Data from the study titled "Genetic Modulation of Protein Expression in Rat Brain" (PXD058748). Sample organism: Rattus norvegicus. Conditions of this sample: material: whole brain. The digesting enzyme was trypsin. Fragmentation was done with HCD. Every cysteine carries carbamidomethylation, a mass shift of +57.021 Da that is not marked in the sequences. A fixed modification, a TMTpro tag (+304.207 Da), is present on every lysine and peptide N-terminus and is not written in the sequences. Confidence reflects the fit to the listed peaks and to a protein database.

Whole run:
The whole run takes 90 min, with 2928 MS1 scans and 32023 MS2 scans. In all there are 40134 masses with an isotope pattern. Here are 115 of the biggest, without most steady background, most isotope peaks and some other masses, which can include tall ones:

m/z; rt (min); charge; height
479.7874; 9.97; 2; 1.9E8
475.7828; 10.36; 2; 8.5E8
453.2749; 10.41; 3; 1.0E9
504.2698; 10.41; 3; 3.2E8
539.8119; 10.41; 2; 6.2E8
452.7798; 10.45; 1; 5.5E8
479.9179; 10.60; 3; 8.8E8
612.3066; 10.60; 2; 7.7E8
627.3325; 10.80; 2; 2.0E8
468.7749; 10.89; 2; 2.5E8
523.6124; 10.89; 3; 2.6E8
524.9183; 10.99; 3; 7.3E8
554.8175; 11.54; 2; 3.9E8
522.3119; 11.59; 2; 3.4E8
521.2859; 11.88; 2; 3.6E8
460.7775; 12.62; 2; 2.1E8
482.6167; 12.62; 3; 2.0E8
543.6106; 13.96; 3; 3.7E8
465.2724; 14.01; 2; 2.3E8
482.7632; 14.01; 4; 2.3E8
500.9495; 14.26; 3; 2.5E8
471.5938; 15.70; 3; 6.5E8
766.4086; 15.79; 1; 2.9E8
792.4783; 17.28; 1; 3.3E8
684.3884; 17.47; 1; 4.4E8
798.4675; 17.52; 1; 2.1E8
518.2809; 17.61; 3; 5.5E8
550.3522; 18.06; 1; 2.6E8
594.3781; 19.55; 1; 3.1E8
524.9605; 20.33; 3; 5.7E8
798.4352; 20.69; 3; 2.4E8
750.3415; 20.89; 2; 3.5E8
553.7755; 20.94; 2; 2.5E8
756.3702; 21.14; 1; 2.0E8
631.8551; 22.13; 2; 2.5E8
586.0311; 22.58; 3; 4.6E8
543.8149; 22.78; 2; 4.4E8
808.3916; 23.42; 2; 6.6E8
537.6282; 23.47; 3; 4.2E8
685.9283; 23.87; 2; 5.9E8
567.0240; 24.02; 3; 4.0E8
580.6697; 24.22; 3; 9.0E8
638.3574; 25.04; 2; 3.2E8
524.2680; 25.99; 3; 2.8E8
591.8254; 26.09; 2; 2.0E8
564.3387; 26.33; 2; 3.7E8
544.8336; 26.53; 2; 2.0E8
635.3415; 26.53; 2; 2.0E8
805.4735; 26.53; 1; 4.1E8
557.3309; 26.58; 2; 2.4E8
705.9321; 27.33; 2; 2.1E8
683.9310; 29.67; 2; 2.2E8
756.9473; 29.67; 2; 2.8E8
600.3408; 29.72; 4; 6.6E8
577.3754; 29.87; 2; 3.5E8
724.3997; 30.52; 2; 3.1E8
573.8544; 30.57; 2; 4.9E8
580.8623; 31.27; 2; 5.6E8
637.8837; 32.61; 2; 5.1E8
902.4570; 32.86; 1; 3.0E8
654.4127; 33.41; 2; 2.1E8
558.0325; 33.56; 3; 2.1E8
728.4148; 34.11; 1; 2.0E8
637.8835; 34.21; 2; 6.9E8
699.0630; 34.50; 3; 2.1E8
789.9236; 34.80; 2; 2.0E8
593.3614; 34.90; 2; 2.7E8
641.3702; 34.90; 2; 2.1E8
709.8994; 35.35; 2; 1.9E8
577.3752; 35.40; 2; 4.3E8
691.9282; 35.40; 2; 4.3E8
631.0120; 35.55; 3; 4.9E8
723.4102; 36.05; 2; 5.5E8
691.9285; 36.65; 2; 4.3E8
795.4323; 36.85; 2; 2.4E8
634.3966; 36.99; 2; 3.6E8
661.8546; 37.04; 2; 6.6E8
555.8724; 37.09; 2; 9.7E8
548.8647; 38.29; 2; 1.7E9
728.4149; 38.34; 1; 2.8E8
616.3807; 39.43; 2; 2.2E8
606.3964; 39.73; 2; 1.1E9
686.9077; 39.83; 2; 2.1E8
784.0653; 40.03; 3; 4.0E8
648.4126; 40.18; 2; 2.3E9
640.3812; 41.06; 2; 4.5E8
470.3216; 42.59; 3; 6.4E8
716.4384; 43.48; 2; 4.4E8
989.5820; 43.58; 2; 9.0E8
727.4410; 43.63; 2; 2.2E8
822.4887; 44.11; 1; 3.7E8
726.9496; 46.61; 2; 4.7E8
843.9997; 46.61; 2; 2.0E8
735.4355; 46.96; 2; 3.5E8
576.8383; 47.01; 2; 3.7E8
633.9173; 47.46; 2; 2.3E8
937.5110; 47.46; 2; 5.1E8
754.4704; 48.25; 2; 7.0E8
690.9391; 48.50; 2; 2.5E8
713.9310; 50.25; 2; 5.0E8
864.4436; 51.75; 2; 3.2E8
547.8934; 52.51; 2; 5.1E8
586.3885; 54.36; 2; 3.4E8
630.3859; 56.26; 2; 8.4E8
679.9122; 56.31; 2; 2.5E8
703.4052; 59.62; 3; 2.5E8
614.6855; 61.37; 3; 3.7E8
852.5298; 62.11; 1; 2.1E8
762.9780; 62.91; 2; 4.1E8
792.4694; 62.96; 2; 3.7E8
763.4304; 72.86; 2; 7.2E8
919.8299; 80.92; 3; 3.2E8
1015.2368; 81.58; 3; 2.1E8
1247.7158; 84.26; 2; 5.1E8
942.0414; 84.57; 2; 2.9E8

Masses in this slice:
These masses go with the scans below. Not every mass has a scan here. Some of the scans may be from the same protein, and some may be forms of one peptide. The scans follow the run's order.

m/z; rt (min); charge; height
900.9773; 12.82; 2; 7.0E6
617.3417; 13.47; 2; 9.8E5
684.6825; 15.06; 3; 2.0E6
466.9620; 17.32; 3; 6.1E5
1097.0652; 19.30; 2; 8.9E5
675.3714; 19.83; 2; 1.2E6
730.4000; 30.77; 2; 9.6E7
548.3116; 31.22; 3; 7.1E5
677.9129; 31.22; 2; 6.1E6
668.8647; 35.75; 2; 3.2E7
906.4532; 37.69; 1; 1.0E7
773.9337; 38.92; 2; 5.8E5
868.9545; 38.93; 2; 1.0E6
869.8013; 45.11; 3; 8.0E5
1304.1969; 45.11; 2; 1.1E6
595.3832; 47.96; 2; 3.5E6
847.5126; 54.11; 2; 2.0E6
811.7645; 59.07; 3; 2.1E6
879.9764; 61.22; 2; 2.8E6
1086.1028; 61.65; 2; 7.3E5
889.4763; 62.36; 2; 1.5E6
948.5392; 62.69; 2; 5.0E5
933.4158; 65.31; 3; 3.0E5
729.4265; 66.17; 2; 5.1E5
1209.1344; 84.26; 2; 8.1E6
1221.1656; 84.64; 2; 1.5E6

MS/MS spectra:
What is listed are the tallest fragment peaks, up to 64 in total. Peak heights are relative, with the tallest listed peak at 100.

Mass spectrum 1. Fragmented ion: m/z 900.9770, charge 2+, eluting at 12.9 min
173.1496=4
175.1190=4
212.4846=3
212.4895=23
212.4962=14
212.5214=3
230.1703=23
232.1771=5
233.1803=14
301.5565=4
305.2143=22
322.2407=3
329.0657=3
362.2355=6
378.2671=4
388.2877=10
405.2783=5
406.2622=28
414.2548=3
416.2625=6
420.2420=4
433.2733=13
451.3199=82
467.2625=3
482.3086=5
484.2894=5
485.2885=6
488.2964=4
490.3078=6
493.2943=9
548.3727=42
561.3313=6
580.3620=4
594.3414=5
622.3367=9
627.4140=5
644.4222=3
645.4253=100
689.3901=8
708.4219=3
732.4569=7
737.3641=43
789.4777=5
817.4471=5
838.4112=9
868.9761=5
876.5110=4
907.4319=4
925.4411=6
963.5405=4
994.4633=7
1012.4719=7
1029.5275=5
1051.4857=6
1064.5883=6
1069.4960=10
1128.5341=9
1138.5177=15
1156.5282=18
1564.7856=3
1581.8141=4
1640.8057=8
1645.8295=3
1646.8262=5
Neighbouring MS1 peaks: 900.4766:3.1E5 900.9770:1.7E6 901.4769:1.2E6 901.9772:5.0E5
Interpretation: TSEDTSSGSPPK (very high, 99%)
Source protein: Apoptosis inhibitor 5 (Api5, B1WC49)
Assignments:
| m/z | ion |
|---|---|
| 451.3199 | y1 +K |
| 548.3727 | y2 +P |
| 645.4253 | y3 +P |
| 732.4569 | y4 +S |
| 789.4777 | y5 +G |
| 876.5110 | y6 +S |
| 963.5405 | y7 +S |
| 1064.5883 | y8 +T |
| 406.2622 | b1 +T |
| 493.2943 | b2 +S |
| 622.3367 | b3 +E |
| 737.3641 | b4 +D |
| 838.4112 | b5 +T |
| 925.4411 | b6 +S |
| 1012.4719 | b7 +S |
| 1069.4960 | b8 +G |
| 1156.5282 | b9 +S |
| 627.4140 | y3-H2O |
| 907.4319 | b6-H2O |
| 994.4633 | b7-H2O |
| 1051.4857 | b8-H2O |
| 1138.5177 | b9-H2O |
| 378.2671 | a1 |
| 594.3414 | a3 |
| 1128.5341 | a9 |
| 305.2143 | intact tag |

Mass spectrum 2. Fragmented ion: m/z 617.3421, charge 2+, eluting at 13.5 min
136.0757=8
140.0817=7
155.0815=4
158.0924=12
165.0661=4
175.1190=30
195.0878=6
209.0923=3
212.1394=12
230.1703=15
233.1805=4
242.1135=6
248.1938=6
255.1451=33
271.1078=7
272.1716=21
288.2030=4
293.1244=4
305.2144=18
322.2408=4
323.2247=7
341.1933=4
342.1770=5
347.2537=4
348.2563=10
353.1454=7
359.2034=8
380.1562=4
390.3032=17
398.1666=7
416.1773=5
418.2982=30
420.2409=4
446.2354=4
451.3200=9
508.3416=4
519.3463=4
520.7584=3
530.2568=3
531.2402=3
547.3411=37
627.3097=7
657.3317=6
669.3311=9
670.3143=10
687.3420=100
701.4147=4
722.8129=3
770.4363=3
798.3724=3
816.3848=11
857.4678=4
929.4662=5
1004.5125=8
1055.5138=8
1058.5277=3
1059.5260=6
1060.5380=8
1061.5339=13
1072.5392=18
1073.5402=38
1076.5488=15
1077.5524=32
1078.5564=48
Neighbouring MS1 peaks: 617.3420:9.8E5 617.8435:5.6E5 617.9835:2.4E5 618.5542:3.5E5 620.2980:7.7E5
Interpretation: IEPGSSSPR (very high, 99%)
Source protein: Ras-specific guanine nucleotide-releasing factor RalGPS1 (Ralgps1, D3ZLR4)
Assignments:
| m/z | ion |
|---|---|
| 175.1190 | y1 +R |
| 272.1716 | y2 +P |
| 359.2034 | y3 +S |
| 446.2354 | y4 +S |
| 687.3420 | y7 +PGS |
| 816.3848 | y8 +E |
| 418.2982 | b1 +I |
| 547.3411 | b2 +E |
| 701.4147 | b4 +PG |
| 158.0924 | y1-NH3 |
| 255.1451 | y2-NH3 |
| 341.1933 | y3-H2O |
| 342.1770 | y3-NH3 |
| 669.3311 | y7-H2O |
| 670.3143 | y7-NH3 |
| 798.3724 | y8-H2O |
| 770.4363 | b5-H2O |
| 857.4678 | b6-H2O |
| 390.3032 | a1 |
| 519.3463 | a2 |
| 155.0815 | internal PG |
| 242.1135 | internal PGS |
| 416.1773 | internal PGSSS |
| 305.2144 | intact tag |

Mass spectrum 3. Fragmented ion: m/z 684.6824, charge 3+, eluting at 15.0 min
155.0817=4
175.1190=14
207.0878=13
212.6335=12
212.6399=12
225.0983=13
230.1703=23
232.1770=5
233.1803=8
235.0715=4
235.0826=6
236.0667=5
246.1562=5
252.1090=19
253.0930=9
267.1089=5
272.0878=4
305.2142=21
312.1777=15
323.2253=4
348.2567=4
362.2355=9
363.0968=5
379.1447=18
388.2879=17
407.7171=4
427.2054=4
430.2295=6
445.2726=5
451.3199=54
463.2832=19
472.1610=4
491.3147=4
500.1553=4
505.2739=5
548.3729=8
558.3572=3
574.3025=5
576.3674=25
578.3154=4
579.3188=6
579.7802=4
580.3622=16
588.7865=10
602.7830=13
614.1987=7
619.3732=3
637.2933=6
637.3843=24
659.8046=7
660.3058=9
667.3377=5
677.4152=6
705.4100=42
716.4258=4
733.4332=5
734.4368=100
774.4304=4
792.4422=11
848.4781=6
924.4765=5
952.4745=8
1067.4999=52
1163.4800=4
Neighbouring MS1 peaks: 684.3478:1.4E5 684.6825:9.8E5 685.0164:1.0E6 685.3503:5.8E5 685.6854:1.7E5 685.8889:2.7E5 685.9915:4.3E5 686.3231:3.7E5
Interpretation: GTLESCDHNPGEK (very high, 99%)
Source protein: Calmodulin-regulated spectrin-associated protein 2 (Camsap2, D4AEC2)
Assignments:
| m/z | ion |
|---|---|
| 451.3199 | y1 +K |
| 580.3622 | y2 +E |
| 637.3843 | y3 +G |
| 734.4368 | y4 +P |
| 848.4781 | y5 +N |
| 362.2355 | b1 +G |
| 463.2832 | b2 +T |
| 576.3674 | b3 +L |
| 705.4100 | b4 +E |
| 792.4422 | b5 +S |
| 952.4745 | b6 +C |
| 1067.4999 | b7 +D |
| 602.7830 | b8++ +H |
| 659.8046 | b9++ +N |
| 619.3732 | y3-H2O |
| 716.4258 | y4-H2O |
| 445.2726 | b2-H2O |
| 558.3572 | b3-H2O |
| 774.4304 | b5-H2O |
| 548.3729 | a3 |
| 677.4152 | a4 |
| 924.4765 | a6 |
| 155.0817 | internal PG |
| 225.0983 | internal DH-CO |
| 252.1090 | internal HN |
| 253.0930 | internal DH |
| 363.0968 | internal SCD |
| 500.1553 | internal SCDH |
| 305.2142 | intact tag |
| 660.3058 | b9++ isotope |

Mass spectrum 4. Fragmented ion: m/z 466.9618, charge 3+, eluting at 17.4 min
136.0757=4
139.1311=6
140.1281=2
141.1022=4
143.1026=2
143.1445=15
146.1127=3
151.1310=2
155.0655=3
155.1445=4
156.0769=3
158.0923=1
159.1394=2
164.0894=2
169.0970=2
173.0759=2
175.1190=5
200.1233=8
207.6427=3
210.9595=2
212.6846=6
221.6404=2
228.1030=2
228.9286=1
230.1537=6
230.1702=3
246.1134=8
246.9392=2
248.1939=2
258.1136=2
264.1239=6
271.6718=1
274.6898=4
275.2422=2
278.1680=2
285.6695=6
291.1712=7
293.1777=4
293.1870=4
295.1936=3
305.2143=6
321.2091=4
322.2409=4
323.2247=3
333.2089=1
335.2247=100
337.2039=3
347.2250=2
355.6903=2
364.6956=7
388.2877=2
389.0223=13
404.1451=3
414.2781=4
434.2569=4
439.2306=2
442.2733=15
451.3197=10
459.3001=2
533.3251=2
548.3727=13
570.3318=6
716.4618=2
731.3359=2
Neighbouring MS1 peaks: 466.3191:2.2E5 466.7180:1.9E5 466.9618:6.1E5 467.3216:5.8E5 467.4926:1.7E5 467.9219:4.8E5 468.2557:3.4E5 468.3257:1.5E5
Interpretation: HQLPAPK (high, 90%)
Source protein: Tyrosine-protein kinase JAK2 (Jak2, Q62689)
Assignments:
| m/z | ion |
|---|---|
| 451.3197 | y1 +K |
| 548.3727 | y2 +P |
| 274.6898 | y2++ |
| 716.4618 | y4 +PA |
| 442.2733 | b1 +H |
| 221.6404 | b1++ |
| 570.3318 | b2 +Q |
| 285.6695 | b2++ |
| 333.2089 | b3-H2O++ |
| 414.2781 | a1 |
| 305.2143 | intact tag |

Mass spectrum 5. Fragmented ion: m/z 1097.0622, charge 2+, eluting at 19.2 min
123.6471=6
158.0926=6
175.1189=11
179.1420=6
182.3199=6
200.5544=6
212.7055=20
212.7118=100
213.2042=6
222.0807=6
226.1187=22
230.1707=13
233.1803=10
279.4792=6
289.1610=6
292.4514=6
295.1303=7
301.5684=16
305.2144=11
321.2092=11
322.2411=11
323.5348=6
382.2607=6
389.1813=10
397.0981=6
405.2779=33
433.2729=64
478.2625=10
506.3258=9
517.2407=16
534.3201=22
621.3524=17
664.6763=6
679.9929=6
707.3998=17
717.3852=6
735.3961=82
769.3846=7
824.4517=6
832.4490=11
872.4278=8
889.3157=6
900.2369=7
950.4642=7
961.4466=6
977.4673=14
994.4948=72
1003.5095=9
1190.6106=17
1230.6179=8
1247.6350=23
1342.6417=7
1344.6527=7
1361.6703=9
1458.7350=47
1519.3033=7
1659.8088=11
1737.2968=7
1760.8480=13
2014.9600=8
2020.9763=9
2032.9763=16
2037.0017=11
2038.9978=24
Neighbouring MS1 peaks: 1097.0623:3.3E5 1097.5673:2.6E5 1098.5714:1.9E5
Interpretation: QTSNPNGPVPQYQTTTR (very high, 99%)
Source protein: Plakophilin 4 (Pkp4, F1M2K6)
Assignments:
| m/z | ion |
|---|---|
| 175.1189 | y1 +R |
| 478.2625 | y4 +TTT |
| 769.3846 | y6 +YQ |
| 994.4948 | y8 +PQ |
| 1190.6106 | y10 +PV |
| 1247.6350 | y11 +G |
| 1361.6703 | y12 +N |
| 1458.7350 | y13 +P |
| 1659.8088 | y15 +SN |
| 1760.8480 | y16 +T |
| 433.2729 | b1 +Q |
| 534.3201 | b2 +T |
| 621.3524 | b3 +S |
| 735.3961 | b4 +N |
| 832.4490 | b5 +P |
| 1003.5095 | b7 +NG |
| 158.0926 | y1-NH3 |
| 977.4673 | y8-NH3 |
| 1230.6179 | y11-NH3 |
| 1344.6527 | y12-NH3 |
| 717.3852 | b4-H2O |
| 405.2779 | a1 |
| 506.3258 | a2 |
| 707.3998 | a4 |
| 226.1187 | internal PQ |
| 389.1813 | internal PQY |
| 517.2407 | internal PQYQ |
| 305.2144 | intact tag |

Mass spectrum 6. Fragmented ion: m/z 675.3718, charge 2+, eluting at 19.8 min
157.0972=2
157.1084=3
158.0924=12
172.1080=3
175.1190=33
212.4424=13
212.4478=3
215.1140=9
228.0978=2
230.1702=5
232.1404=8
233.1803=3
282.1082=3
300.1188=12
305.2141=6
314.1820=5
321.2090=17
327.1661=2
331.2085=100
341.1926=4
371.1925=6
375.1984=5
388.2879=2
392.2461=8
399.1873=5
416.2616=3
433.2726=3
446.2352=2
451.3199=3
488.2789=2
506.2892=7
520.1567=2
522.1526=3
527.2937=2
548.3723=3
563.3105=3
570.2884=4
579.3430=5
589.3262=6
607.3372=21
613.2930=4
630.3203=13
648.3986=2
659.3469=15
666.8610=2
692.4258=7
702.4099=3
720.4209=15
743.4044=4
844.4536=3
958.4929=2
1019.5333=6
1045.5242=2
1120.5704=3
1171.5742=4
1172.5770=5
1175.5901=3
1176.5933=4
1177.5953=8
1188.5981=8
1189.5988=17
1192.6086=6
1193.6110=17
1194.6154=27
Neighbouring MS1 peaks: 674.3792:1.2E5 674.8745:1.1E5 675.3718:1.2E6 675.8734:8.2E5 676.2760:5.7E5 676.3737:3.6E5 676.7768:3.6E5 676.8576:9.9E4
Interpretation: SNTLPSDVGR (very high, 99%)
Source protein: Glutamate receptor-interacting protein 1 (Grip1, P97879)
Assignments:
| m/z | ion |
|---|---|
| 175.1190 | y1 +R |
| 232.1404 | y2 +G |
| 331.2085 | y3 +V |
| 446.2352 | y4 +D |
| 630.3203 | y6 +PS |
| 743.4044 | y7 +L |
| 844.4536 | y8 +T |
| 958.4929 | y9 +N |
| 392.2461 | b1 +S |
| 506.2892 | b2 +N |
| 607.3372 | b3 +T |
| 720.4209 | b4 +L |
| 1019.5333 | b7 +PSD |
| 157.1084 | y1-H2O |
| 158.0924 | y1-NH3 |
| 215.1140 | y2-NH3 |
| 314.1820 | y3-NH3 |
| 613.2930 | y6-NH3 |
| 488.2789 | b2-H2O |
| 589.3262 | b3-H2O |
| 702.4099 | b4-H2O |
| 579.3430 | a3 |
| 692.4258 | a4 |
| 666.8610 | prec-NH3++ |
| 157.0972 | internal VG |
| 282.1082 | internal PSD-H2O |
| 300.1188 | internal PSD |
| 399.1873 | internal PSDV |
| 305.2141 | intact tag |

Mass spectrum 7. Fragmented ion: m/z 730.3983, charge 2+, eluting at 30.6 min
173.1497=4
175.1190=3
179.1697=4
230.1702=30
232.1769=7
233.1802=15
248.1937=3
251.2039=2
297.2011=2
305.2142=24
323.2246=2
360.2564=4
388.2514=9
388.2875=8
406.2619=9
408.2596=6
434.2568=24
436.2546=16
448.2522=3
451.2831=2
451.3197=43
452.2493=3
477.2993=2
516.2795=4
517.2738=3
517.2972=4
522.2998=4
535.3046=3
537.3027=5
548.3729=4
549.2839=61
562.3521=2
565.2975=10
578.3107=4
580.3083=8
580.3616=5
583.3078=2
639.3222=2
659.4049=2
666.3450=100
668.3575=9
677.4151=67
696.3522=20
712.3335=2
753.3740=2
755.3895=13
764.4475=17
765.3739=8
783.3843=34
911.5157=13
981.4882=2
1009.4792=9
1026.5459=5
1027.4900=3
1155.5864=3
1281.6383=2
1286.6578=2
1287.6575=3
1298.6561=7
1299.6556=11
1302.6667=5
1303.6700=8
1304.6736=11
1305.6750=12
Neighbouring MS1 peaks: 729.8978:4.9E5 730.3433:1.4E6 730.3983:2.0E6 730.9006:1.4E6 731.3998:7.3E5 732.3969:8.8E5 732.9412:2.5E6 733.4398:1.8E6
Interpretation: EDFSPEK (very high, 99%)
Source protein: Microtubule-associated protein 1B (Map1b, P15205)
Assignments:
| m/z | ion |
|---|---|
| 451.3197 | y1 +K |
| 580.3616 | y2 +E |
| 677.4151 | y3 +P |
| 764.4475 | y4 +S |
| 911.5157 | y5 +F |
| 1026.5459 | y6 +D |
| 434.2568 | b1 +E |
| 549.2839 | b2 +D |
| 696.3522 | b3 +F |
| 783.3843 | b4 +S |
| 1009.4792 | b6 +PE |
| 562.3521 | y2-H2O |
| 659.4049 | y3-H2O |
| 765.3739 | b4-H2O |
| 406.2619 | a1 |
| 668.3575 | a3 |
| 755.3895 | a4 |
| 981.4882 | a6 |
| 305.2142 | intact tag |

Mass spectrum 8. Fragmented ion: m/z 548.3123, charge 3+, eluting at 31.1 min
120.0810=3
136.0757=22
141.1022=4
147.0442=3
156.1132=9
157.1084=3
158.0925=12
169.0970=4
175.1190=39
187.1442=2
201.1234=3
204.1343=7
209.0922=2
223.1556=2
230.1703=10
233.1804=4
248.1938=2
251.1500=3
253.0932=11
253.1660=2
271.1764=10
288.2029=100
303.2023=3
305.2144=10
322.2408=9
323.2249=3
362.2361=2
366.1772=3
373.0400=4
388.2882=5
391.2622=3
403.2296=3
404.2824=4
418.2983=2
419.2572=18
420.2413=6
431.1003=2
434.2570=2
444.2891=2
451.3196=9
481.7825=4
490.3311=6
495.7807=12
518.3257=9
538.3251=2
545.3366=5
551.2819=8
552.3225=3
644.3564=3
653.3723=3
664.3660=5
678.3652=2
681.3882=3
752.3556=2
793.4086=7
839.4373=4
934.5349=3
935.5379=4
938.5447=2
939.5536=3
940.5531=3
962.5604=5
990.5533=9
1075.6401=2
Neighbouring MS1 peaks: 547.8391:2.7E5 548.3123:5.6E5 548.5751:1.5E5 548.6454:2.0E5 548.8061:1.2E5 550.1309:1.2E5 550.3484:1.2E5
Interpretation: RTLEGELHDLR (very high, 99%)
Source protein: Prelamin-A/C (Lmna, P48679)
Assignments:
| m/z | ion |
|---|---|
| 175.1190 | y1 +R |
| 288.2029 | y2 +L |
| 403.2296 | y3 +D |
| 653.3723 | y5 +LH |
| 839.4373 | y7 +GE |
| 990.5533 | b6 |
| 495.7807 | b6++ |
| 552.3225 | b7++ +L |
| 678.3652 | b9++ +HD |
| 157.1084 | y1-H2O |
| 158.0925 | y1-NH3 |
| 271.1764 | y2-NH3 |
| 545.3366 | b2-NH3 |
| 962.5604 | a6 |
| 223.1556 | internal LH-CO |
| 251.1500 | internal LH |
| 253.0932 | internal HD |
| 366.1772 | internal LHD |
| 305.2144 | intact tag |

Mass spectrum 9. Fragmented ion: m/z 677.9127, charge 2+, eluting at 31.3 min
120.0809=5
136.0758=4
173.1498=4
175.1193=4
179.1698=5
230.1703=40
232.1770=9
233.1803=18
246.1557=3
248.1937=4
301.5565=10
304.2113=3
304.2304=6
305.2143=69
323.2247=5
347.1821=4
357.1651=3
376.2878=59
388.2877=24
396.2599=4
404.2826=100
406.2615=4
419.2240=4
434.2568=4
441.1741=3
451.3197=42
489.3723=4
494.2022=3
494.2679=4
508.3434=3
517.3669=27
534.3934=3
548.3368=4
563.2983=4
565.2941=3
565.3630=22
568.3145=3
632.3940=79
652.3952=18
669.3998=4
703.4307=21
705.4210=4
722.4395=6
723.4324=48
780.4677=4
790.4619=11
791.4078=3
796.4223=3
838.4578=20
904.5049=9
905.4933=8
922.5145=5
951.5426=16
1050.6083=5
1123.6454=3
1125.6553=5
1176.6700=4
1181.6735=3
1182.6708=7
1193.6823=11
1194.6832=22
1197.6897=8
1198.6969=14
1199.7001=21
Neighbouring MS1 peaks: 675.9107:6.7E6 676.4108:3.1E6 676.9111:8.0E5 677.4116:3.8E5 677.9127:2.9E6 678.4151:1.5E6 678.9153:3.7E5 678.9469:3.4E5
Interpretation: VLDASNK (very high, 99%)
Source protein: Rho guanine nucleotide exchange factor 9 (Arhgef9, Q9QX73)
Assignments:
| m/z | ion |
|---|---|
| 451.3197 | y1 +K |
| 565.3630 | y2 +N |
| 652.3952 | y3 +S |
| 723.4324 | y4 +A |
| 838.4578 | y5 +D |
| 951.5426 | y6 +L |
| 404.2826 | b1 +V |
| 517.3669 | b2 +L |
| 632.3940 | b3 +D |
| 703.4307 | b4 +A |
| 790.4619 | b5 +S |
| 904.5049 | b6 +N |
| 548.3368 | y2-NH3 |
| 705.4210 | y4-H2O |
| 376.2878 | a1 |
| 489.3723 | a2 |
| 669.3998 | prec-NH3++ |
| 305.2143 | intact tag |

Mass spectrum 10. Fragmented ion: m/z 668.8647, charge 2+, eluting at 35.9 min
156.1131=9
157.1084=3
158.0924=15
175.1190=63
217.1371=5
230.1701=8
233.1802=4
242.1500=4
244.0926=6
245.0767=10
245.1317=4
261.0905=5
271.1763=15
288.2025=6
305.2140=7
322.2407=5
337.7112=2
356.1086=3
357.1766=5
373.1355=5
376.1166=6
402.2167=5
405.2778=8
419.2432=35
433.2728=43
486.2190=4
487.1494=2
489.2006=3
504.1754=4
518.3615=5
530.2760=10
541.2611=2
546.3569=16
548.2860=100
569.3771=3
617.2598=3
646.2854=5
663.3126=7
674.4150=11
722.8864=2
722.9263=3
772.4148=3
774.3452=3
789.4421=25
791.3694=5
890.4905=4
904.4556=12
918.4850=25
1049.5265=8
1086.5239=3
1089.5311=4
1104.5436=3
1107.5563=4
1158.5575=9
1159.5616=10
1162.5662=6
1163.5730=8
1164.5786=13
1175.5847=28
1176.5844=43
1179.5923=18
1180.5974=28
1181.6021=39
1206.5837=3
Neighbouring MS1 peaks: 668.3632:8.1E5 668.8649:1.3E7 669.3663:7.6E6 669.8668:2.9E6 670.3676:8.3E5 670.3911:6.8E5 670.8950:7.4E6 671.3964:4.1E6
Interpretation: QLQDEMLR (very high, 99%)
Source protein: Prelamin-A/C (Lmna, P48679)
Assignments:
| m/z | ion |
|---|---|
| 175.1190 | y1 +R |
| 288.2025 | y2 +L |
| 419.2432 | y3 +M |
| 548.2860 | y4 +E |
| 663.3126 | y5 +D |
| 791.3694 | y6 +Q |
| 904.4556 | y7 +L |
| 433.2728 | b1 +Q |
| 546.3569 | b2 +L |
| 674.4150 | b3 +Q |
| 789.4421 | b4 +D |
| 918.4850 | b5 +E |
| 1049.5265 | b6 +M |
| 157.1084 | y1-H2O |
| 158.0924 | y1-NH3 |
| 271.1763 | y2-NH3 |
| 402.2167 | y3-NH3 |
| 530.2760 | y4-H2O |
| 646.2854 | y5-NH3 |
| 774.3452 | y6-NH3 |
| 772.4148 | b4-NH3 |
| 405.2778 | a1 |
| 518.3615 | a2 |
| 890.4905 | a5 |
| 217.1371 | internal ML-CO |
| 242.1500 | internal LQ |
| 244.0926 | internal QD |
| 245.0767 | internal DE |
| 245.1317 | internal ML |
| 261.0905 | internal EM |
| 357.1766 | internal LQD |
| 373.1355 | internal QDE |
| 376.1166 | internal DEM |
| 486.2190 | internal LQDE |
| 489.2006 | internal DEML |
| 504.1754 | internal QDEM |
| 305.2140 | intact tag |

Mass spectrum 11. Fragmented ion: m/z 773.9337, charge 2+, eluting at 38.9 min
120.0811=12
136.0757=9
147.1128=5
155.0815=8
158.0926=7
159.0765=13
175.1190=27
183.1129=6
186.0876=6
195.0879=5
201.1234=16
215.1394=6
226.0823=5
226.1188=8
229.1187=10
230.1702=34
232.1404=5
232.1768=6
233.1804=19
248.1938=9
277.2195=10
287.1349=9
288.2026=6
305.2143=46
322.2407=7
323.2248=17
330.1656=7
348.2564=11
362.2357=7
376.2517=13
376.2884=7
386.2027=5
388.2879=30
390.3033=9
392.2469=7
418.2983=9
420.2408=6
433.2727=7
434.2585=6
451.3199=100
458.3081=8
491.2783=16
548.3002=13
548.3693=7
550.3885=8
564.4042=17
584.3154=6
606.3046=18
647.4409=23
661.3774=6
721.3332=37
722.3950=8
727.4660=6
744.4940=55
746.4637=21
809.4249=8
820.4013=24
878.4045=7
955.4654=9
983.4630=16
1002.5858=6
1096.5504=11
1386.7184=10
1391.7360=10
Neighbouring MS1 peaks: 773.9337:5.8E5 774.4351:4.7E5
Interpretation: ADDDVYIK (very high, 99%)
Source protein: Hexosyltransferase (Chsy3, M0R6S5)
Assignments:
| m/z | ion |
|---|---|
| 451.3199 | y1 +K |
| 564.4042 | y2 +I |
| 727.4660 | y3 +Y |
| 376.2517 | b1 +A |
| 491.2783 | b2 +D |
| 606.3046 | b3 +D |
| 721.3332 | b4 +D |
| 820.4013 | b5 +V |
| 983.4630 | b6 +Y |
| 1096.5504 | b7 +I |
| 348.2564 | a1 |
| 955.4654 | a6 |
| 136.0757 | Y immonium |
| 305.2143 | intact tag |

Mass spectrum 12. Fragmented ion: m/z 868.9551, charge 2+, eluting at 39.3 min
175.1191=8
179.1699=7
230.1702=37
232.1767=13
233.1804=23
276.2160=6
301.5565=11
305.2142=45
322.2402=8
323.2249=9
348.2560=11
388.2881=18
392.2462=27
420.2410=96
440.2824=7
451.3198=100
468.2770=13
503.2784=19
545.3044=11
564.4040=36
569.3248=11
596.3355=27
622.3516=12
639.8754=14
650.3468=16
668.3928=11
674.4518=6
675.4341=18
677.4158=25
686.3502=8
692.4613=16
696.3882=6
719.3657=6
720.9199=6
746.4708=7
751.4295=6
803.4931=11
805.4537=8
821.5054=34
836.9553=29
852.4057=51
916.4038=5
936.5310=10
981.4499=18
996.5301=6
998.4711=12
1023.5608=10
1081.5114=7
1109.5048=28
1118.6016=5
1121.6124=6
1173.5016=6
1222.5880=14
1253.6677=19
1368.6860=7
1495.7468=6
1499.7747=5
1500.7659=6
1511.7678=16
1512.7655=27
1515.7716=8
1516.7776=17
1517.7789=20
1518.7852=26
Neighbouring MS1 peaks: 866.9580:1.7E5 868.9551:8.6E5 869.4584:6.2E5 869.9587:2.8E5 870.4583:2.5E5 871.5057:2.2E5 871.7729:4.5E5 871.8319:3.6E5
Interpretation: DM(+15.99)FSDEQLK (very high, 99%)
Source protein: Rho guanine nucleotide exchange factor 9 (Arhgef9, Q9QX73)
Assignments:
| m/z | ion |
|---|---|
| 451.3198 | y1 +K |
| 564.4040 | y2 +L |
| 692.4613 | y3 +Q |
| 821.5054 | y4 +E |
| 936.5310 | y5 +D |
| 1023.5608 | y6 +S |
| 420.2410 | b1 +D |
| 916.4038 | b5 |
| 1173.5016 | b7 +EQ |
| 674.4518 | y3-H2O |
| 675.4341 | y3-NH3 |
| 803.4931 | y4-H2O |
| 503.2784 | y6-H2O++ |
| 1253.6677 | y8-CH4SO |
| 650.3468 | b3-CH4SO |
| 852.4057 | b5-CH4SO |
| 981.4499 | b6-CH4SO |
| 1109.5048 | b7-CH4SO |
| 1222.5880 | b8-CH4SO |
| 392.2462 | a1 |
| 686.3502 | a3 |
| 836.9553 | prec-CH4SO++ |
| 305.2142 | intact tag |

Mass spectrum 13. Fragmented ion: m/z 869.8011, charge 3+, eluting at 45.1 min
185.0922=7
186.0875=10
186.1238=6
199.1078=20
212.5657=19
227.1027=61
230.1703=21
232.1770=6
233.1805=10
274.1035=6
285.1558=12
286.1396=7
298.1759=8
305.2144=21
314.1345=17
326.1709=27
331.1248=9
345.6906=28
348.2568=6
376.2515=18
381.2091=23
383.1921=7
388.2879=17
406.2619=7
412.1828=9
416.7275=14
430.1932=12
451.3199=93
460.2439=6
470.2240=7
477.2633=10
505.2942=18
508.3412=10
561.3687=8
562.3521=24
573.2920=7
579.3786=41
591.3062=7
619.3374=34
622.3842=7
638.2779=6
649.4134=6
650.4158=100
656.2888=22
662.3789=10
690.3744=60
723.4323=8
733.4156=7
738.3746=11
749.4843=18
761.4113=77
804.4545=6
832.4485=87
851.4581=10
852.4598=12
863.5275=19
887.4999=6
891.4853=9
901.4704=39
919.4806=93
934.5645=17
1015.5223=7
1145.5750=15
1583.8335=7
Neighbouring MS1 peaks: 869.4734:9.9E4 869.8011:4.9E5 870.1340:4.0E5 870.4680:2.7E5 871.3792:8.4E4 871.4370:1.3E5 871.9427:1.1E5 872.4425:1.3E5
Interpretation: AENAAASPEVGSADVANVAQK (very high, 99%)
Source protein: WASH complex subunit 2 (Washc2, Q80X08)
Assignments:
| m/z | ion |
|---|---|
| 451.3199 | y1 +K |
| 579.3786 | y2 +Q |
| 650.4158 | y3 +A |
| 749.4843 | y4 +V |
| 863.5275 | y5 +N |
| 934.5645 | y6 +A |
| 376.2515 | b1 +A |
| 505.2942 | b2 +E |
| 619.3374 | b3 +N |
| 690.3744 | b4 +A |
| 761.4113 | b5 +A |
| 832.4485 | b6 +A |
| 919.4806 | b7 +S |
| 1145.5750 | b9 +PE |
| 561.3687 | y2-H2O |
| 562.3521 | y2-NH3 |
| 901.4704 | b7-H2O |
| 348.2568 | a1 |
| 662.3789 | a4 |
| 733.4156 | a5 |
| 804.4545 | a6 |
| 891.4853 | a7 |
| 185.0922 | internal SP |
| 186.0875 | internal NA |
| 199.1078 | internal PE-CO |
| 227.1027 | internal PE |
| 274.1035 | internal SAD |
| 285.1558 | internal VAN |
| 286.1396 | internal EVG |
| 314.1345 | internal SPE |
| 326.1709 | internal PEV |
| 331.1248 | internal GSAD |
| 383.1921 | internal PEVG |
| 470.2240 | internal PEVGS |
| 305.2144 | intact tag |
Likely also present: GDNFLYTNGK, 2+, precursor 868.98. Ions: b2 477.2633, y2 508.3412, b3 591.3062, y3 622.3842, y4 723.4323, b4 738.3746, b5 851.4581

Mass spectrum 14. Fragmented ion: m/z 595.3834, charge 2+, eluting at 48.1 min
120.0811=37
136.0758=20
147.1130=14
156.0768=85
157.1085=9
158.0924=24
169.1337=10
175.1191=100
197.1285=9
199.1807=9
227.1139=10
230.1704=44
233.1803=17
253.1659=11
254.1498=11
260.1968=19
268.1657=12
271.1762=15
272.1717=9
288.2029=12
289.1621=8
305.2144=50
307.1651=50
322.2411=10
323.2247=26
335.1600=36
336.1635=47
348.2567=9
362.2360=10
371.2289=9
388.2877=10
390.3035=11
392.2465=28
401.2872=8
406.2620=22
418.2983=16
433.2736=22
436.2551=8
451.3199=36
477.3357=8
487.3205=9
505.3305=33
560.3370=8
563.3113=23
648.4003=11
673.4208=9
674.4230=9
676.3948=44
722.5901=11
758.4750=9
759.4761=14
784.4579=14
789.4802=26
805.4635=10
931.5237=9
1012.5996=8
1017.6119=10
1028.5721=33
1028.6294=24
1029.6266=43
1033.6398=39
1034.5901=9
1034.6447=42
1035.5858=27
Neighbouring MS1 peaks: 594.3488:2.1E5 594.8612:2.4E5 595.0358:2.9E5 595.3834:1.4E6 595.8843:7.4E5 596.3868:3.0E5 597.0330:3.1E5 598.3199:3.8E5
Interpretation: NSGIIILR (high, 95%)
Source protein: Copine-2 (Cpne2, F1M1L9)
Assignments:
| m/z | ion |
|---|---|
| 175.1191 | y1 +R |
| 288.2029 | y2 +L |
| 401.2872 | y3 +I |
| 563.3113 | b3 +NSG |
| 676.3948 | b4 +I |
| 789.4802 | b5 +I |
| 157.1085 | y1-H2O |
| 158.0924 | y1-NH3 |
| 271.1762 | y2-NH3 |
| 648.4003 | a4 |
| 305.2144 | intact tag |

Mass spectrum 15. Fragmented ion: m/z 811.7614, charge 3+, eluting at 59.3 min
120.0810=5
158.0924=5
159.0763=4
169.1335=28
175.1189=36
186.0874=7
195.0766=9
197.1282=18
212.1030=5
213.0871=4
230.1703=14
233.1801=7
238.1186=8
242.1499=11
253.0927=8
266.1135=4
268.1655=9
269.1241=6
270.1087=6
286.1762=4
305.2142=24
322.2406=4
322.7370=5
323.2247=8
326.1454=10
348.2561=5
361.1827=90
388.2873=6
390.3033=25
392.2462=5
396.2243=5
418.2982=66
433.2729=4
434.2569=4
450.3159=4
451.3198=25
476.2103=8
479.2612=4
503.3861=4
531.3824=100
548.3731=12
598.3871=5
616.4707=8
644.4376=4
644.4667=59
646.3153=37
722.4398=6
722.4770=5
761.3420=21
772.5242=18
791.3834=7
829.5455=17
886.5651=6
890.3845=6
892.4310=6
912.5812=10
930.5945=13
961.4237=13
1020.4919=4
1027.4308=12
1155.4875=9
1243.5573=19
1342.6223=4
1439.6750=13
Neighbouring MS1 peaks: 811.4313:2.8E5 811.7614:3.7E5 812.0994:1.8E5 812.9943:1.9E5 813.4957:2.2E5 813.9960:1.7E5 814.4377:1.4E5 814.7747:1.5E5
Interpretation: ILLQGTPVAQM(+15.99)AEDAVDGER (very high, 99%)
Source protein: Complement C3 (C3, P01026)
Assignments:
| m/z | ion |
|---|---|
| 175.1189 | y1 +R |
| 361.1827 | y3 +GE |
| 476.2103 | y4 +D |
| 646.3153 | y6 +AV |
| 761.3420 | y7 +D |
| 890.3845 | y8 +E |
| 961.4237 | y9 +A |
| 418.2982 | b1 +I |
| 531.3824 | b2 +L |
| 644.4667 | b3 +L |
| 772.5242 | b4 +Q |
| 829.5455 | b5 +G |
| 930.5945 | b6 +T |
| 158.0924 | y1-NH3 |
| 1243.5573 | y12-CH4SO |
| 1342.6223 | y13-CH4SO |
| 1439.6750 | y14-CH4SO |
| 912.5812 | b6-H2O |
| 390.3033 | a1 |
| 503.3861 | a2 |
| 616.4707 | a3 |
| 159.0763 | internal GT |
| 169.1335 | internal PV-CO |
| 186.0874 | internal QG |
| 197.1282 | internal PV |
| 242.1499 | internal LQ |
| 268.1655 | internal PVA |
| 396.2243 | internal PVAQ |
| 305.2142 | intact tag |

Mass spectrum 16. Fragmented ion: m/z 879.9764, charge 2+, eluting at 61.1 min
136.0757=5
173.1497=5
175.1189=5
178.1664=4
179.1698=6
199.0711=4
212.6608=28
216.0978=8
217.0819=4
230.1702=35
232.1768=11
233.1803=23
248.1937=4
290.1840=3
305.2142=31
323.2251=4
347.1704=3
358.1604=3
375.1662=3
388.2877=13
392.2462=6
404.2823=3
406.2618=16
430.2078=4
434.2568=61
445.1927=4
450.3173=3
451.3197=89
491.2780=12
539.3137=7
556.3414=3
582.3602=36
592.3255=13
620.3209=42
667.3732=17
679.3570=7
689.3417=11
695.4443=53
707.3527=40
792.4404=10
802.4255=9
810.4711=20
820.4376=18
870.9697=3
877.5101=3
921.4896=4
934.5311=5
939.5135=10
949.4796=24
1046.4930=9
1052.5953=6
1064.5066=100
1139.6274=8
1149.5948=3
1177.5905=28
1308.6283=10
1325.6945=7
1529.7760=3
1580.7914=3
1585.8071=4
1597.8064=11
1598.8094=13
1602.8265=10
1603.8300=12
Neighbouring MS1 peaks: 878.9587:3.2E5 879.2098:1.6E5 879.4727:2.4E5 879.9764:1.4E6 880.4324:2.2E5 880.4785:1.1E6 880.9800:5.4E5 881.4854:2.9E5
Interpretation: EGESLEDLMK (very high, 99%)
Source protein: Lymphocyte cytosolic protein 1 (Lcp1, A0A8I6G984)
Assignments:
| m/z | ion |
|---|---|
| 451.3197 | y1 +K |
| 582.3602 | y2 +M |
| 695.4443 | y3 +L |
| 810.4711 | y4 +D |
| 939.5135 | y5 +E |
| 1052.5953 | y6 +L |
| 1139.6274 | y7 +S |
| 1325.6945 | y9 +GE |
| 434.2568 | b1 +E |
| 491.2780 | b2 +G |
| 620.3209 | b3 +E |
| 707.3527 | b4 +S |
| 820.4376 | b5 +L |
| 949.4796 | b6 +E |
| 1064.5066 | b7 +D |
| 1177.5905 | b8 +L |
| 1308.6283 | b9 +M |
| 689.3417 | b4-H2O |
| 802.4255 | b5-H2O |
| 1046.4930 | b7-H2O |
| 406.2618 | a1 |
| 592.3255 | a3 |
| 679.3570 | a4 |
| 792.4404 | a5 |
| 921.4896 | a6 |
| 1149.5948 | a8 |
| 870.9697 | prec-H2O++ |
| 199.0711 | internal ES-H2O |
| 217.0819 | internal ES |
| 358.1604 | internal LED |
| 445.1927 | internal SLED |
| 305.2142 | intact tag |

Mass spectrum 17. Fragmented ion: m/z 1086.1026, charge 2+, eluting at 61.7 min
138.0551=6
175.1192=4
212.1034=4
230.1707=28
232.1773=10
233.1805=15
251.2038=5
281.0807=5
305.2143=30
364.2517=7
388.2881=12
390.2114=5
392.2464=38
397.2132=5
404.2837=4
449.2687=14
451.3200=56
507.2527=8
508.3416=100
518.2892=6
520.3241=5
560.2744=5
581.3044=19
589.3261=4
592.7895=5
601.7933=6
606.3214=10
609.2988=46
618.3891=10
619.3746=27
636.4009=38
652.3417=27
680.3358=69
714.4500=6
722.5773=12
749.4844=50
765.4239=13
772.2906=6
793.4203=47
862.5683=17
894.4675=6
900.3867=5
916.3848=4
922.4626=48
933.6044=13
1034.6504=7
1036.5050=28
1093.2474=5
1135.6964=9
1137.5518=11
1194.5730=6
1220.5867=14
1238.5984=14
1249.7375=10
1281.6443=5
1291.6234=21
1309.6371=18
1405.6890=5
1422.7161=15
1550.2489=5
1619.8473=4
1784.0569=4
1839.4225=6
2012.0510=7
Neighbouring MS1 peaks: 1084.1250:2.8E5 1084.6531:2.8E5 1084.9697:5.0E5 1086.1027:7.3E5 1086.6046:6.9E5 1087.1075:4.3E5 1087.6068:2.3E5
Interpretation: SGCALENTTAILQGK (very high, 99%)
Source protein: Threonylcarbamoyl-AMP synthase (Yrdc, Q499R4)
Assignments:
| m/z | ion |
|---|---|
| 451.3200 | y1 +K |
| 508.3416 | y2 +G |
| 636.4009 | y3 +Q |
| 749.4844 | y4 +L |
| 862.5683 | y5 +I |
| 933.6044 | y6 +A |
| 1034.6504 | y7 +T |
| 1135.6964 | y8 +T |
| 1249.7375 | y9 +N |
| 392.2464 | b1 +S |
| 449.2687 | b2 +G |
| 609.2988 | b3 +C |
| 680.3358 | b4 +A |
| 793.4203 | b5 +L |
| 922.4626 | b6 +E |
| 1036.5050 | b7 +N |
| 1137.5518 | b8 +T |
| 1238.5984 | b9 +T |
| 1309.6371 | b10 +A |
| 1422.7161 | b11 +I |
| 618.3891 | y3-H2O |
| 619.3746 | y3-NH3 |
| 1220.5867 | b9-H2O |
| 1291.6234 | b10-H2O |
| 1405.6890 | b11-NH3 |
| 364.2517 | a1 |
| 581.3044 | a3 |
| 652.3417 | a4 |
| 765.4239 | a5 |
| 894.4675 | a6 |
| 1281.6443 | a10 |
| 305.2143 | intact tag |

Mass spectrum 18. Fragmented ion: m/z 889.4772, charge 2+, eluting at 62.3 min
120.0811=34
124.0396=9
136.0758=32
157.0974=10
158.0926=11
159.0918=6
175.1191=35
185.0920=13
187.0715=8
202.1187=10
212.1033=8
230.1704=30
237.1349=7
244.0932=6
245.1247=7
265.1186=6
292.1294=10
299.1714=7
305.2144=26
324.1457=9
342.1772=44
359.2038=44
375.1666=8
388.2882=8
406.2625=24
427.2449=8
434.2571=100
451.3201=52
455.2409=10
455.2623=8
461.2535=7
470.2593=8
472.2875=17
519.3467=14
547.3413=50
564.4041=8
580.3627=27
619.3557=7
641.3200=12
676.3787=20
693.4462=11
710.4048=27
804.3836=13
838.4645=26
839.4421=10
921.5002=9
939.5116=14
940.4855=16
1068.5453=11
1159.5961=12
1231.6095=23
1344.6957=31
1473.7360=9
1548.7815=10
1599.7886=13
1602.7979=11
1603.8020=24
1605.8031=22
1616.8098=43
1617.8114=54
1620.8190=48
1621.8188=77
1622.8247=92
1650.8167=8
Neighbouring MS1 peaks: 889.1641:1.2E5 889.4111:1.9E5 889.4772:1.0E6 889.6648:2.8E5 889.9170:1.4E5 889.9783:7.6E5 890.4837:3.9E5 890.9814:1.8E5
Interpretation: EIYQTYGFLPSR (very high, 99%)
Source protein: Heat shock 70 kDa protein 13 (Hspa13, O35162)
Assignments:
| m/z | ion |
|---|---|
| 175.1191 | y1 +R |
| 359.2038 | y3 +PS |
| 472.2875 | y4 +L |
| 619.3557 | y5 +F |
| 676.3787 | y6 +G |
| 839.4421 | y7 +Y |
| 940.4855 | y8 +T |
| 1068.5453 | y9 +Q |
| 1231.6095 | y10 +Y |
| 1344.6957 | y11 +I |
| 434.2571 | b1 +E |
| 547.3413 | b2 +I |
| 710.4048 | b3 +Y |
| 838.4645 | b4 +Q |
| 939.5116 | b5 +T |
| 1159.5961 | b7 +YG |
| 158.0926 | y1-NH3 |
| 245.1247 | y2-NH3 |
| 342.1772 | y3-NH3 |
| 455.2623 | y4-NH3 |
| 921.5002 | b5-H2O |
| 406.2625 | a1 |
| 519.3467 | a2 |
| 157.0974 | internal PS-CO |
| 185.0920 | internal PS |
| 265.1186 | internal TY |
| 292.1294 | internal YQ |
| 120.0811 | F immonium |
| 136.0758 | Y immonium |
| 305.2144 | intact tag |

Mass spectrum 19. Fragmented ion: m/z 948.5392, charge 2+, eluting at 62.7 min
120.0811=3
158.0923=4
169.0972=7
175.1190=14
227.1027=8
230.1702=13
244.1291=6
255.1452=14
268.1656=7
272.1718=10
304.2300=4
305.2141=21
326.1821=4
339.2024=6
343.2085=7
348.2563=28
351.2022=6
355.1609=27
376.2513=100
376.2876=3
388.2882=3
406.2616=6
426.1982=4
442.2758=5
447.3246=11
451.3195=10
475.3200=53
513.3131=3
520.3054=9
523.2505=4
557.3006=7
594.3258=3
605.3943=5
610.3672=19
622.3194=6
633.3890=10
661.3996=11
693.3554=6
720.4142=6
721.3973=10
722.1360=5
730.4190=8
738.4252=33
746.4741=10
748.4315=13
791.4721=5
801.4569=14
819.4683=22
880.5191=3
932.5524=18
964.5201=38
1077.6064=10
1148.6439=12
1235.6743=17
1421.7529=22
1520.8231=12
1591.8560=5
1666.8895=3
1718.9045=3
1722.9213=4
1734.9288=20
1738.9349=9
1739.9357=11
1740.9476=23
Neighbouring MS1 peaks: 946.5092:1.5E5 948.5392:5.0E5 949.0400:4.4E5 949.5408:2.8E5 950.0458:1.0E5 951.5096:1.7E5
Interpretation: AVWSALPEQPAVAPR (very high, 99%)
Source protein: Sesquipedalian-1 (Pheta1, D3ZL52)
Assignments:
| m/z | ion |
|---|---|
| 175.1190 | y1 +R |
| 272.1718 | y2 +P |
| 343.2085 | y3 +A |
| 442.2758 | y4 +V |
| 513.3131 | y5 +A |
| 610.3672 | y6 +P |
| 738.4252 | y7 +Q |
| 964.5201 | y9 +PE |
| 1077.6064 | y10 +L |
| 1148.6439 | y11 +A |
| 1235.6743 | y12 +S |
| 1421.7529 | y13 +W |
| 1520.8231 | y14 +V |
| 376.2513 | b1 +A |
| 475.3200 | b2 +V |
| 661.3996 | b3 +W |
| 748.4315 | b4 +S |
| 819.4683 | b5 +A |
| 932.5524 | b6 +L |
| 158.0923 | y1-NH3 |
| 255.1452 | y2-NH3 |
| 326.1821 | y3-NH3 |
| 721.3973 | y7-NH3 |
| 730.4190 | b4-H2O |
| 801.4569 | b5-H2O |
| 348.2563 | a1 |
| 447.3246 | a2 |
| 791.4721 | a5 |
| 169.0972 | internal PA |
| 227.1027 | internal PE |
| 268.1656 | internal PAV |
| 339.2024 | internal PAVA |
| 355.1609 | internal PEQ |
| 426.1982 | internal EQPA |
| 523.2505 | internal PEQPA |
| 622.3194 | internal PEQPAV |
| 305.2141 | intact tag |

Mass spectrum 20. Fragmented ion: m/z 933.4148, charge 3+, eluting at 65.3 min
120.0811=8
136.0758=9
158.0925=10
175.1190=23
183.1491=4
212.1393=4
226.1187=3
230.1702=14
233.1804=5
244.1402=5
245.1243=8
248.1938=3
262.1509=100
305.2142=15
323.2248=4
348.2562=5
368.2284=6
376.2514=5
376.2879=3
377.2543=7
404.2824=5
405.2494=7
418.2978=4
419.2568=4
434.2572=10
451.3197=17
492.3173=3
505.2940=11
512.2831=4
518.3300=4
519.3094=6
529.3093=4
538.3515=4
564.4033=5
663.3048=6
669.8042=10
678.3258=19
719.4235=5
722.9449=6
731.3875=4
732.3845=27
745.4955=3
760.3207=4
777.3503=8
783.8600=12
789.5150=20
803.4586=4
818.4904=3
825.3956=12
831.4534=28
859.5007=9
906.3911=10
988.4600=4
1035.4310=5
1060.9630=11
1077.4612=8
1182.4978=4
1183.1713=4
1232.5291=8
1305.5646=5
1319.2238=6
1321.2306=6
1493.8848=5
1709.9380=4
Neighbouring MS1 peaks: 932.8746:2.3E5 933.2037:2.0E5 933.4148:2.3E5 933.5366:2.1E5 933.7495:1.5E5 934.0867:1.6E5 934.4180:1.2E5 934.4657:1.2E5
Interpretation: EEDFYEDLDRFEENGTQDSR (very high, 99%)
Source protein: Guanylate cyclase soluble subunit beta-1 (Gucy1b1, P20595)
Assignments:
| m/z | ion |
|---|---|
| 175.1190 | y1 +R |
| 262.1509 | y2 +S |
| 663.3048 | y6 |
| 777.3503 | y7 +N |
| 906.3911 | y8 +E |
| 1035.4310 | y9 +E |
| 1182.4978 | y10 +F |
| 669.8042 | y11++ +R |
| 783.8600 | y13++ +LD |
| 1060.9630 | y17++ |
| 434.2572 | b1 +E |
| 678.3258 | b3 +ED |
| 825.3956 | b4 +F |
| 988.4600 | b5 +Y |
| 1232.5291 | b7 +ED |
| 158.0925 | y1-NH3 |
| 244.1402 | y2-H2O |
| 245.1243 | y2-NH3 |
| 760.3207 | y7-NH3 |
| 120.0811 | F immonium |
| 136.0758 | Y immonium |
| 305.2142 | intact tag |

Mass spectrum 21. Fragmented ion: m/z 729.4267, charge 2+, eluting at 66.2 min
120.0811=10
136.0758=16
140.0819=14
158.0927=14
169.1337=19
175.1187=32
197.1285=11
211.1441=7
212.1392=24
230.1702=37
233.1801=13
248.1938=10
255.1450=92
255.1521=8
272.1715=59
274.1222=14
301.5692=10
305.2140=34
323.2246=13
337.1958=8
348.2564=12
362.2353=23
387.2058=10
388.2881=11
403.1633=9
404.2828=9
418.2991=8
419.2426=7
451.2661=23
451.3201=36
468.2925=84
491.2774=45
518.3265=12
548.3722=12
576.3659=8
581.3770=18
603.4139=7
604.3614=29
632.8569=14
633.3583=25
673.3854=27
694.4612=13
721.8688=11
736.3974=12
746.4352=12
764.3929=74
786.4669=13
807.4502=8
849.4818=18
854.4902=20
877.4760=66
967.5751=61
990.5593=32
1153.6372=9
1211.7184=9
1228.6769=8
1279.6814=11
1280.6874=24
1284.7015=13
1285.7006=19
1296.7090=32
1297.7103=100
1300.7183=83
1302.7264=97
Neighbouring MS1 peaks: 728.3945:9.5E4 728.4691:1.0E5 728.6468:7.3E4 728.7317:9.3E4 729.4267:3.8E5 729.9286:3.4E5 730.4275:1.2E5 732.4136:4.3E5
Interpretation: GELCIIPVPR (very high, 99%)
Source protein: Ecdysoneless cell cycle regulator (Ecd, D3ZA55)
Assignments:
| m/z | ion |
|---|---|
| 175.1187 | y1 +R |
| 272.1715 | y2 +P |
| 468.2925 | y4 +PV |
| 581.3770 | y5 +I |
| 694.4612 | y6 +I |
| 854.4902 | y7 +C |
| 967.5751 | y8 +L |
| 362.2353 | b1 +G |
| 491.2774 | b2 +E |
| 604.3614 | b3 +L |
| 764.3929 | b4 +C |
| 877.4760 | b5 +I |
| 990.5593 | b6 +I |
| 158.0927 | y1-NH3 |
| 255.1450 | y2-NH3 |
| 451.2661 | y4-NH3 |
| 576.3659 | a3 |
| 736.3974 | a4 |
| 849.4818 | a5 |
| 169.1337 | internal PV-CO |
| 197.1285 | internal PV |
| 211.1441 | internal IP |
| 274.1222 | internal LC |
| 387.2058 | internal LCI |
| 403.1633 | internal ELC |
| 305.2140 | intact tag |

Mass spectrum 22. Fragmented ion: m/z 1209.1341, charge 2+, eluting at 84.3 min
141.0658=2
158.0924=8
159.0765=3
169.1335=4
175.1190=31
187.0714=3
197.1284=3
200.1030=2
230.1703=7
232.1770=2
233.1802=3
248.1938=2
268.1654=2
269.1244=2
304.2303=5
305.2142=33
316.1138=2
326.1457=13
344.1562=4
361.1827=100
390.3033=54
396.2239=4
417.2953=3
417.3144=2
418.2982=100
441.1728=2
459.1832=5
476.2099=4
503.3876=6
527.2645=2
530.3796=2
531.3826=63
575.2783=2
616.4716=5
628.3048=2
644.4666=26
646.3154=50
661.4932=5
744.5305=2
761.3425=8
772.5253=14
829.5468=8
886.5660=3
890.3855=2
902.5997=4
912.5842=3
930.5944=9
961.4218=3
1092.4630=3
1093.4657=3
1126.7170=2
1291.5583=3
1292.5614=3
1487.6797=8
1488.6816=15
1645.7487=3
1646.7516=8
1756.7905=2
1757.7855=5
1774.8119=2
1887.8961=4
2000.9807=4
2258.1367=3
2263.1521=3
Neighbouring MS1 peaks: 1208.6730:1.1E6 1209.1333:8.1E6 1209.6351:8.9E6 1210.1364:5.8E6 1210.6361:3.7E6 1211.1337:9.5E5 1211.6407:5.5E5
Relative to scan 15, the neutral mass is about 16.01 Da lighter. Shared peaks include that scan's b6, y1, y3, y4, y6, y7, y8 and y9.
Interpretation: ILLQGTPVAQMAEDAVDGER (very high, 99%)
Source protein: Complement C3 (C3, P01026)
Assignments:
| m/z | ion |
|---|---|
| 175.1190 | y1 +R |
| 361.1827 | y3 +GE |
| 476.2099 | y4 +D |
| 575.2783 | y5 +V |
| 646.3154 | y6 +A |
| 761.3425 | y7 +D |
| 890.3855 | y8 +E |
| 961.4218 | y9 +A |
| 1092.4630 | y10 +M |
| 1291.5583 | y12 +AQ |
| 1487.6797 | y14 +PV |
| 1645.7487 | y16 +GT |
| 418.2982 | b1 +I |
| 531.3826 | b2 +L |
| 644.4666 | b3 +L |
| 772.5253 | b4 +Q |
| 829.5468 | b5 +G |
| 930.5944 | b6 +T |
| 1126.7170 | b8 +PV |
| 158.0924 | y1-NH3 |
| 344.1562 | y3-NH3 |
| 459.1832 | y4-NH3 |
| 628.3048 | y6-H2O |
| 1756.7905 | y17-NH3 |
| 912.5842 | b6-H2O |
| 390.3033 | a1 |
| 503.3876 | a2 |
| 616.4716 | a3 |
| 744.5305 | a4 |
| 902.5997 | a6 |
| 141.0658 | internal GT-H2O |
| 159.0765 | internal GT |
| 169.1335 | internal PV-CO |
| 187.0714 | internal DA |
| 197.1284 | internal PV |
| 200.1030 | internal AQ |
| 268.1654 | internal PVA |
| 316.1138 | internal AED |
| 396.2239 | internal PVAQ |
| 527.2645 | internal PVAQM |
| 305.2142 | intact tag |
| 1093.4657 | y10 isotope |
| 1292.5614 | y12 isotope |
| 1757.7855 | y17-NH3 isotope |

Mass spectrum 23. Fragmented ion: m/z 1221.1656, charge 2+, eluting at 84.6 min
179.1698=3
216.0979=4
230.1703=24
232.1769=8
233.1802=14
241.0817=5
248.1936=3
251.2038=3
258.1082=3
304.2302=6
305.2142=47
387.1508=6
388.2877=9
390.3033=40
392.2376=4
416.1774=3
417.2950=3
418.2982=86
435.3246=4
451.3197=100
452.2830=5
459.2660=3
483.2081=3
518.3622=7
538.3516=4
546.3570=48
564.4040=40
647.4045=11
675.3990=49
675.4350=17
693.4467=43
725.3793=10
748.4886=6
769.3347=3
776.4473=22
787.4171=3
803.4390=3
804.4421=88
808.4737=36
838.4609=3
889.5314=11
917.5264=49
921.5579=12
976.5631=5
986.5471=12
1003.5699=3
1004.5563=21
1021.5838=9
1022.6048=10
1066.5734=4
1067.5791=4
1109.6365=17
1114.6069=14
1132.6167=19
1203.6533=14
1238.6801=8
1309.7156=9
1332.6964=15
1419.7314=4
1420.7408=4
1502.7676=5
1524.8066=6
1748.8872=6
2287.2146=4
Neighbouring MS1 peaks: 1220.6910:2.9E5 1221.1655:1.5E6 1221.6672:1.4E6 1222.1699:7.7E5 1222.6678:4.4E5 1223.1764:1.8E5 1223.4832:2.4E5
Interpretation: LQEELSQAESTIDELK (very high, 99%)
Source protein: Dynactin subunit 1 (Dctn1, P28023)
Assignments:
| m/z | ion |
|---|---|
| 451.3197 | y1 +K |
| 564.4040 | y2 +L |
| 693.4467 | y3 +E |
| 808.4737 | y4 +D |
| 921.5579 | y5 +I |
| 1022.6048 | y6 +T |
| 1109.6365 | y7 +S |
| 1238.6801 | y8 +E |
| 1309.7156 | y9 +A |
| 1524.8066 | y11 +SQ |
| 418.2982 | b1 +L |
| 546.3570 | b2 +Q |
| 675.3990 | b3 +E |
| 804.4421 | b4 +E |
| 917.5264 | b5 +L |
| 1004.5563 | b6 +S |
| 1132.6167 | b7 +Q |
| 1203.6533 | b8 +A |
| 1332.6964 | b9 +E |
| 1419.7314 | b10 +S |
| 1748.8872 | b13 +TID |
| 675.4350 | y3-H2O |
| 1420.7408 | y10-NH3 |
| 787.4171 | b4-NH3 |
| 986.5471 | b6-H2O |
| 1114.6069 | b7-H2O |
| 1502.7676 | b11-H2O |
| 390.3033 | a1 |
| 518.3622 | a2 |
| 647.4045 | a3 |
| 776.4473 | a4 |
| 889.5314 | a5 |
| 976.5631 | a6 |
| 216.0979 | internal SQ |
| 258.1082 | internal QE |
| 387.1508 | internal QEE |
| 416.1774 | internal SQAE |
| 305.2142 | intact tag |

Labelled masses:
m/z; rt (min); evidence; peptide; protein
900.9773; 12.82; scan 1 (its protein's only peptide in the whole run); TSEDTSSGSPPK; Api5 (rests on one peptide)
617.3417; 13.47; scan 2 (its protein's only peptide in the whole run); IEPGSSSPR; Ralgps1 (rests on one peptide)
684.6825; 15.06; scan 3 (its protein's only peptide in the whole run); GTLESCDHNPGEK; Camsap2 (rests on one peptide)
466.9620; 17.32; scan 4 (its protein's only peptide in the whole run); HQLPAPK; Jak2 (rests on one peptide)
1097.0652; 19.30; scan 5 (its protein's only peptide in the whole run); QTSNPNGPVPQYQTTTR; Pkp4 (rests on one peptide)
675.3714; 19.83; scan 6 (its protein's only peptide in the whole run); SNTLPSDVGR; Grip1 (rests on one peptide)
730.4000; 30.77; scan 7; EDFSPEK; Map1b
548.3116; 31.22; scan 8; RTLEGELHDLR; Lmna
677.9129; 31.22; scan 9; VLDASNK; Arhgef9
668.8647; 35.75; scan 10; QLQDEMLR; Lmna
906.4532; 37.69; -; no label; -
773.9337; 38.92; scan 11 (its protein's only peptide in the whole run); ADDDVYIK; Chsy3 (rests on one peptide)
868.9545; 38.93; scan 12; DM(+15.99)FSDEQLK; Arhgef9
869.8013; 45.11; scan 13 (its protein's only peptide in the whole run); AENAAASPEVGSADVANVAQK; Washc2 (rests on one peptide)
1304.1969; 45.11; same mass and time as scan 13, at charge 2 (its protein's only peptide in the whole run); AENAAASPEVGSADVANVAQK; Washc2 (rests on one peptide)
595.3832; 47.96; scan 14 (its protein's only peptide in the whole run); NSGIIILR; Cpne2 (rests on one peptide)
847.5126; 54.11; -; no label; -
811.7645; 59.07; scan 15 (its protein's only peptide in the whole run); ILLQGTPVAQM(+15.99)AEDAVDGER; C3 (rests on one peptide)
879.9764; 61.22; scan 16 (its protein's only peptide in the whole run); EGESLEDLMK; Lcp1 (rests on one peptide)
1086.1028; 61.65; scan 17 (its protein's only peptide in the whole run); SGCALENTTAILQGK; Yrdc (rests on one peptide)
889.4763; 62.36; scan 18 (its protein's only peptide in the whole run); EIYQTYGFLPSR; Hspa13 (rests on one peptide)
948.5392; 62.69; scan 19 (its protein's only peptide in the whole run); AVWSALPEQPAVAPR; Pheta1 (rests on one peptide)
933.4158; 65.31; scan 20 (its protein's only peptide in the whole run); EEDFYEDLDRFEENGTQDSR; Gucy1b1 (rests on one peptide)
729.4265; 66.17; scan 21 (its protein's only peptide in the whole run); GELCIIPVPR; Ecd (rests on one peptide)
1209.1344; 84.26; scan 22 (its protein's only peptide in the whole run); ILLQGTPVAQMAEDAVDGER; C3 (rests on one peptide)
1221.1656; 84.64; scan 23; LQEELSQAESTIDELK; Dctn1

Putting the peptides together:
- Scans 8 and 10: 2 peptides of Prelamin-A/C (Lmna, P48679). These scans cover residues 156-166 and 182-189 of its 665 residues.
- Scans 9 and 12: 2 peptides of Rho guanine nucleotide exchange factor 9 (Arhgef9, Q9QX73). These scans cover residues 44-50 and 145-153 of its 493 residues.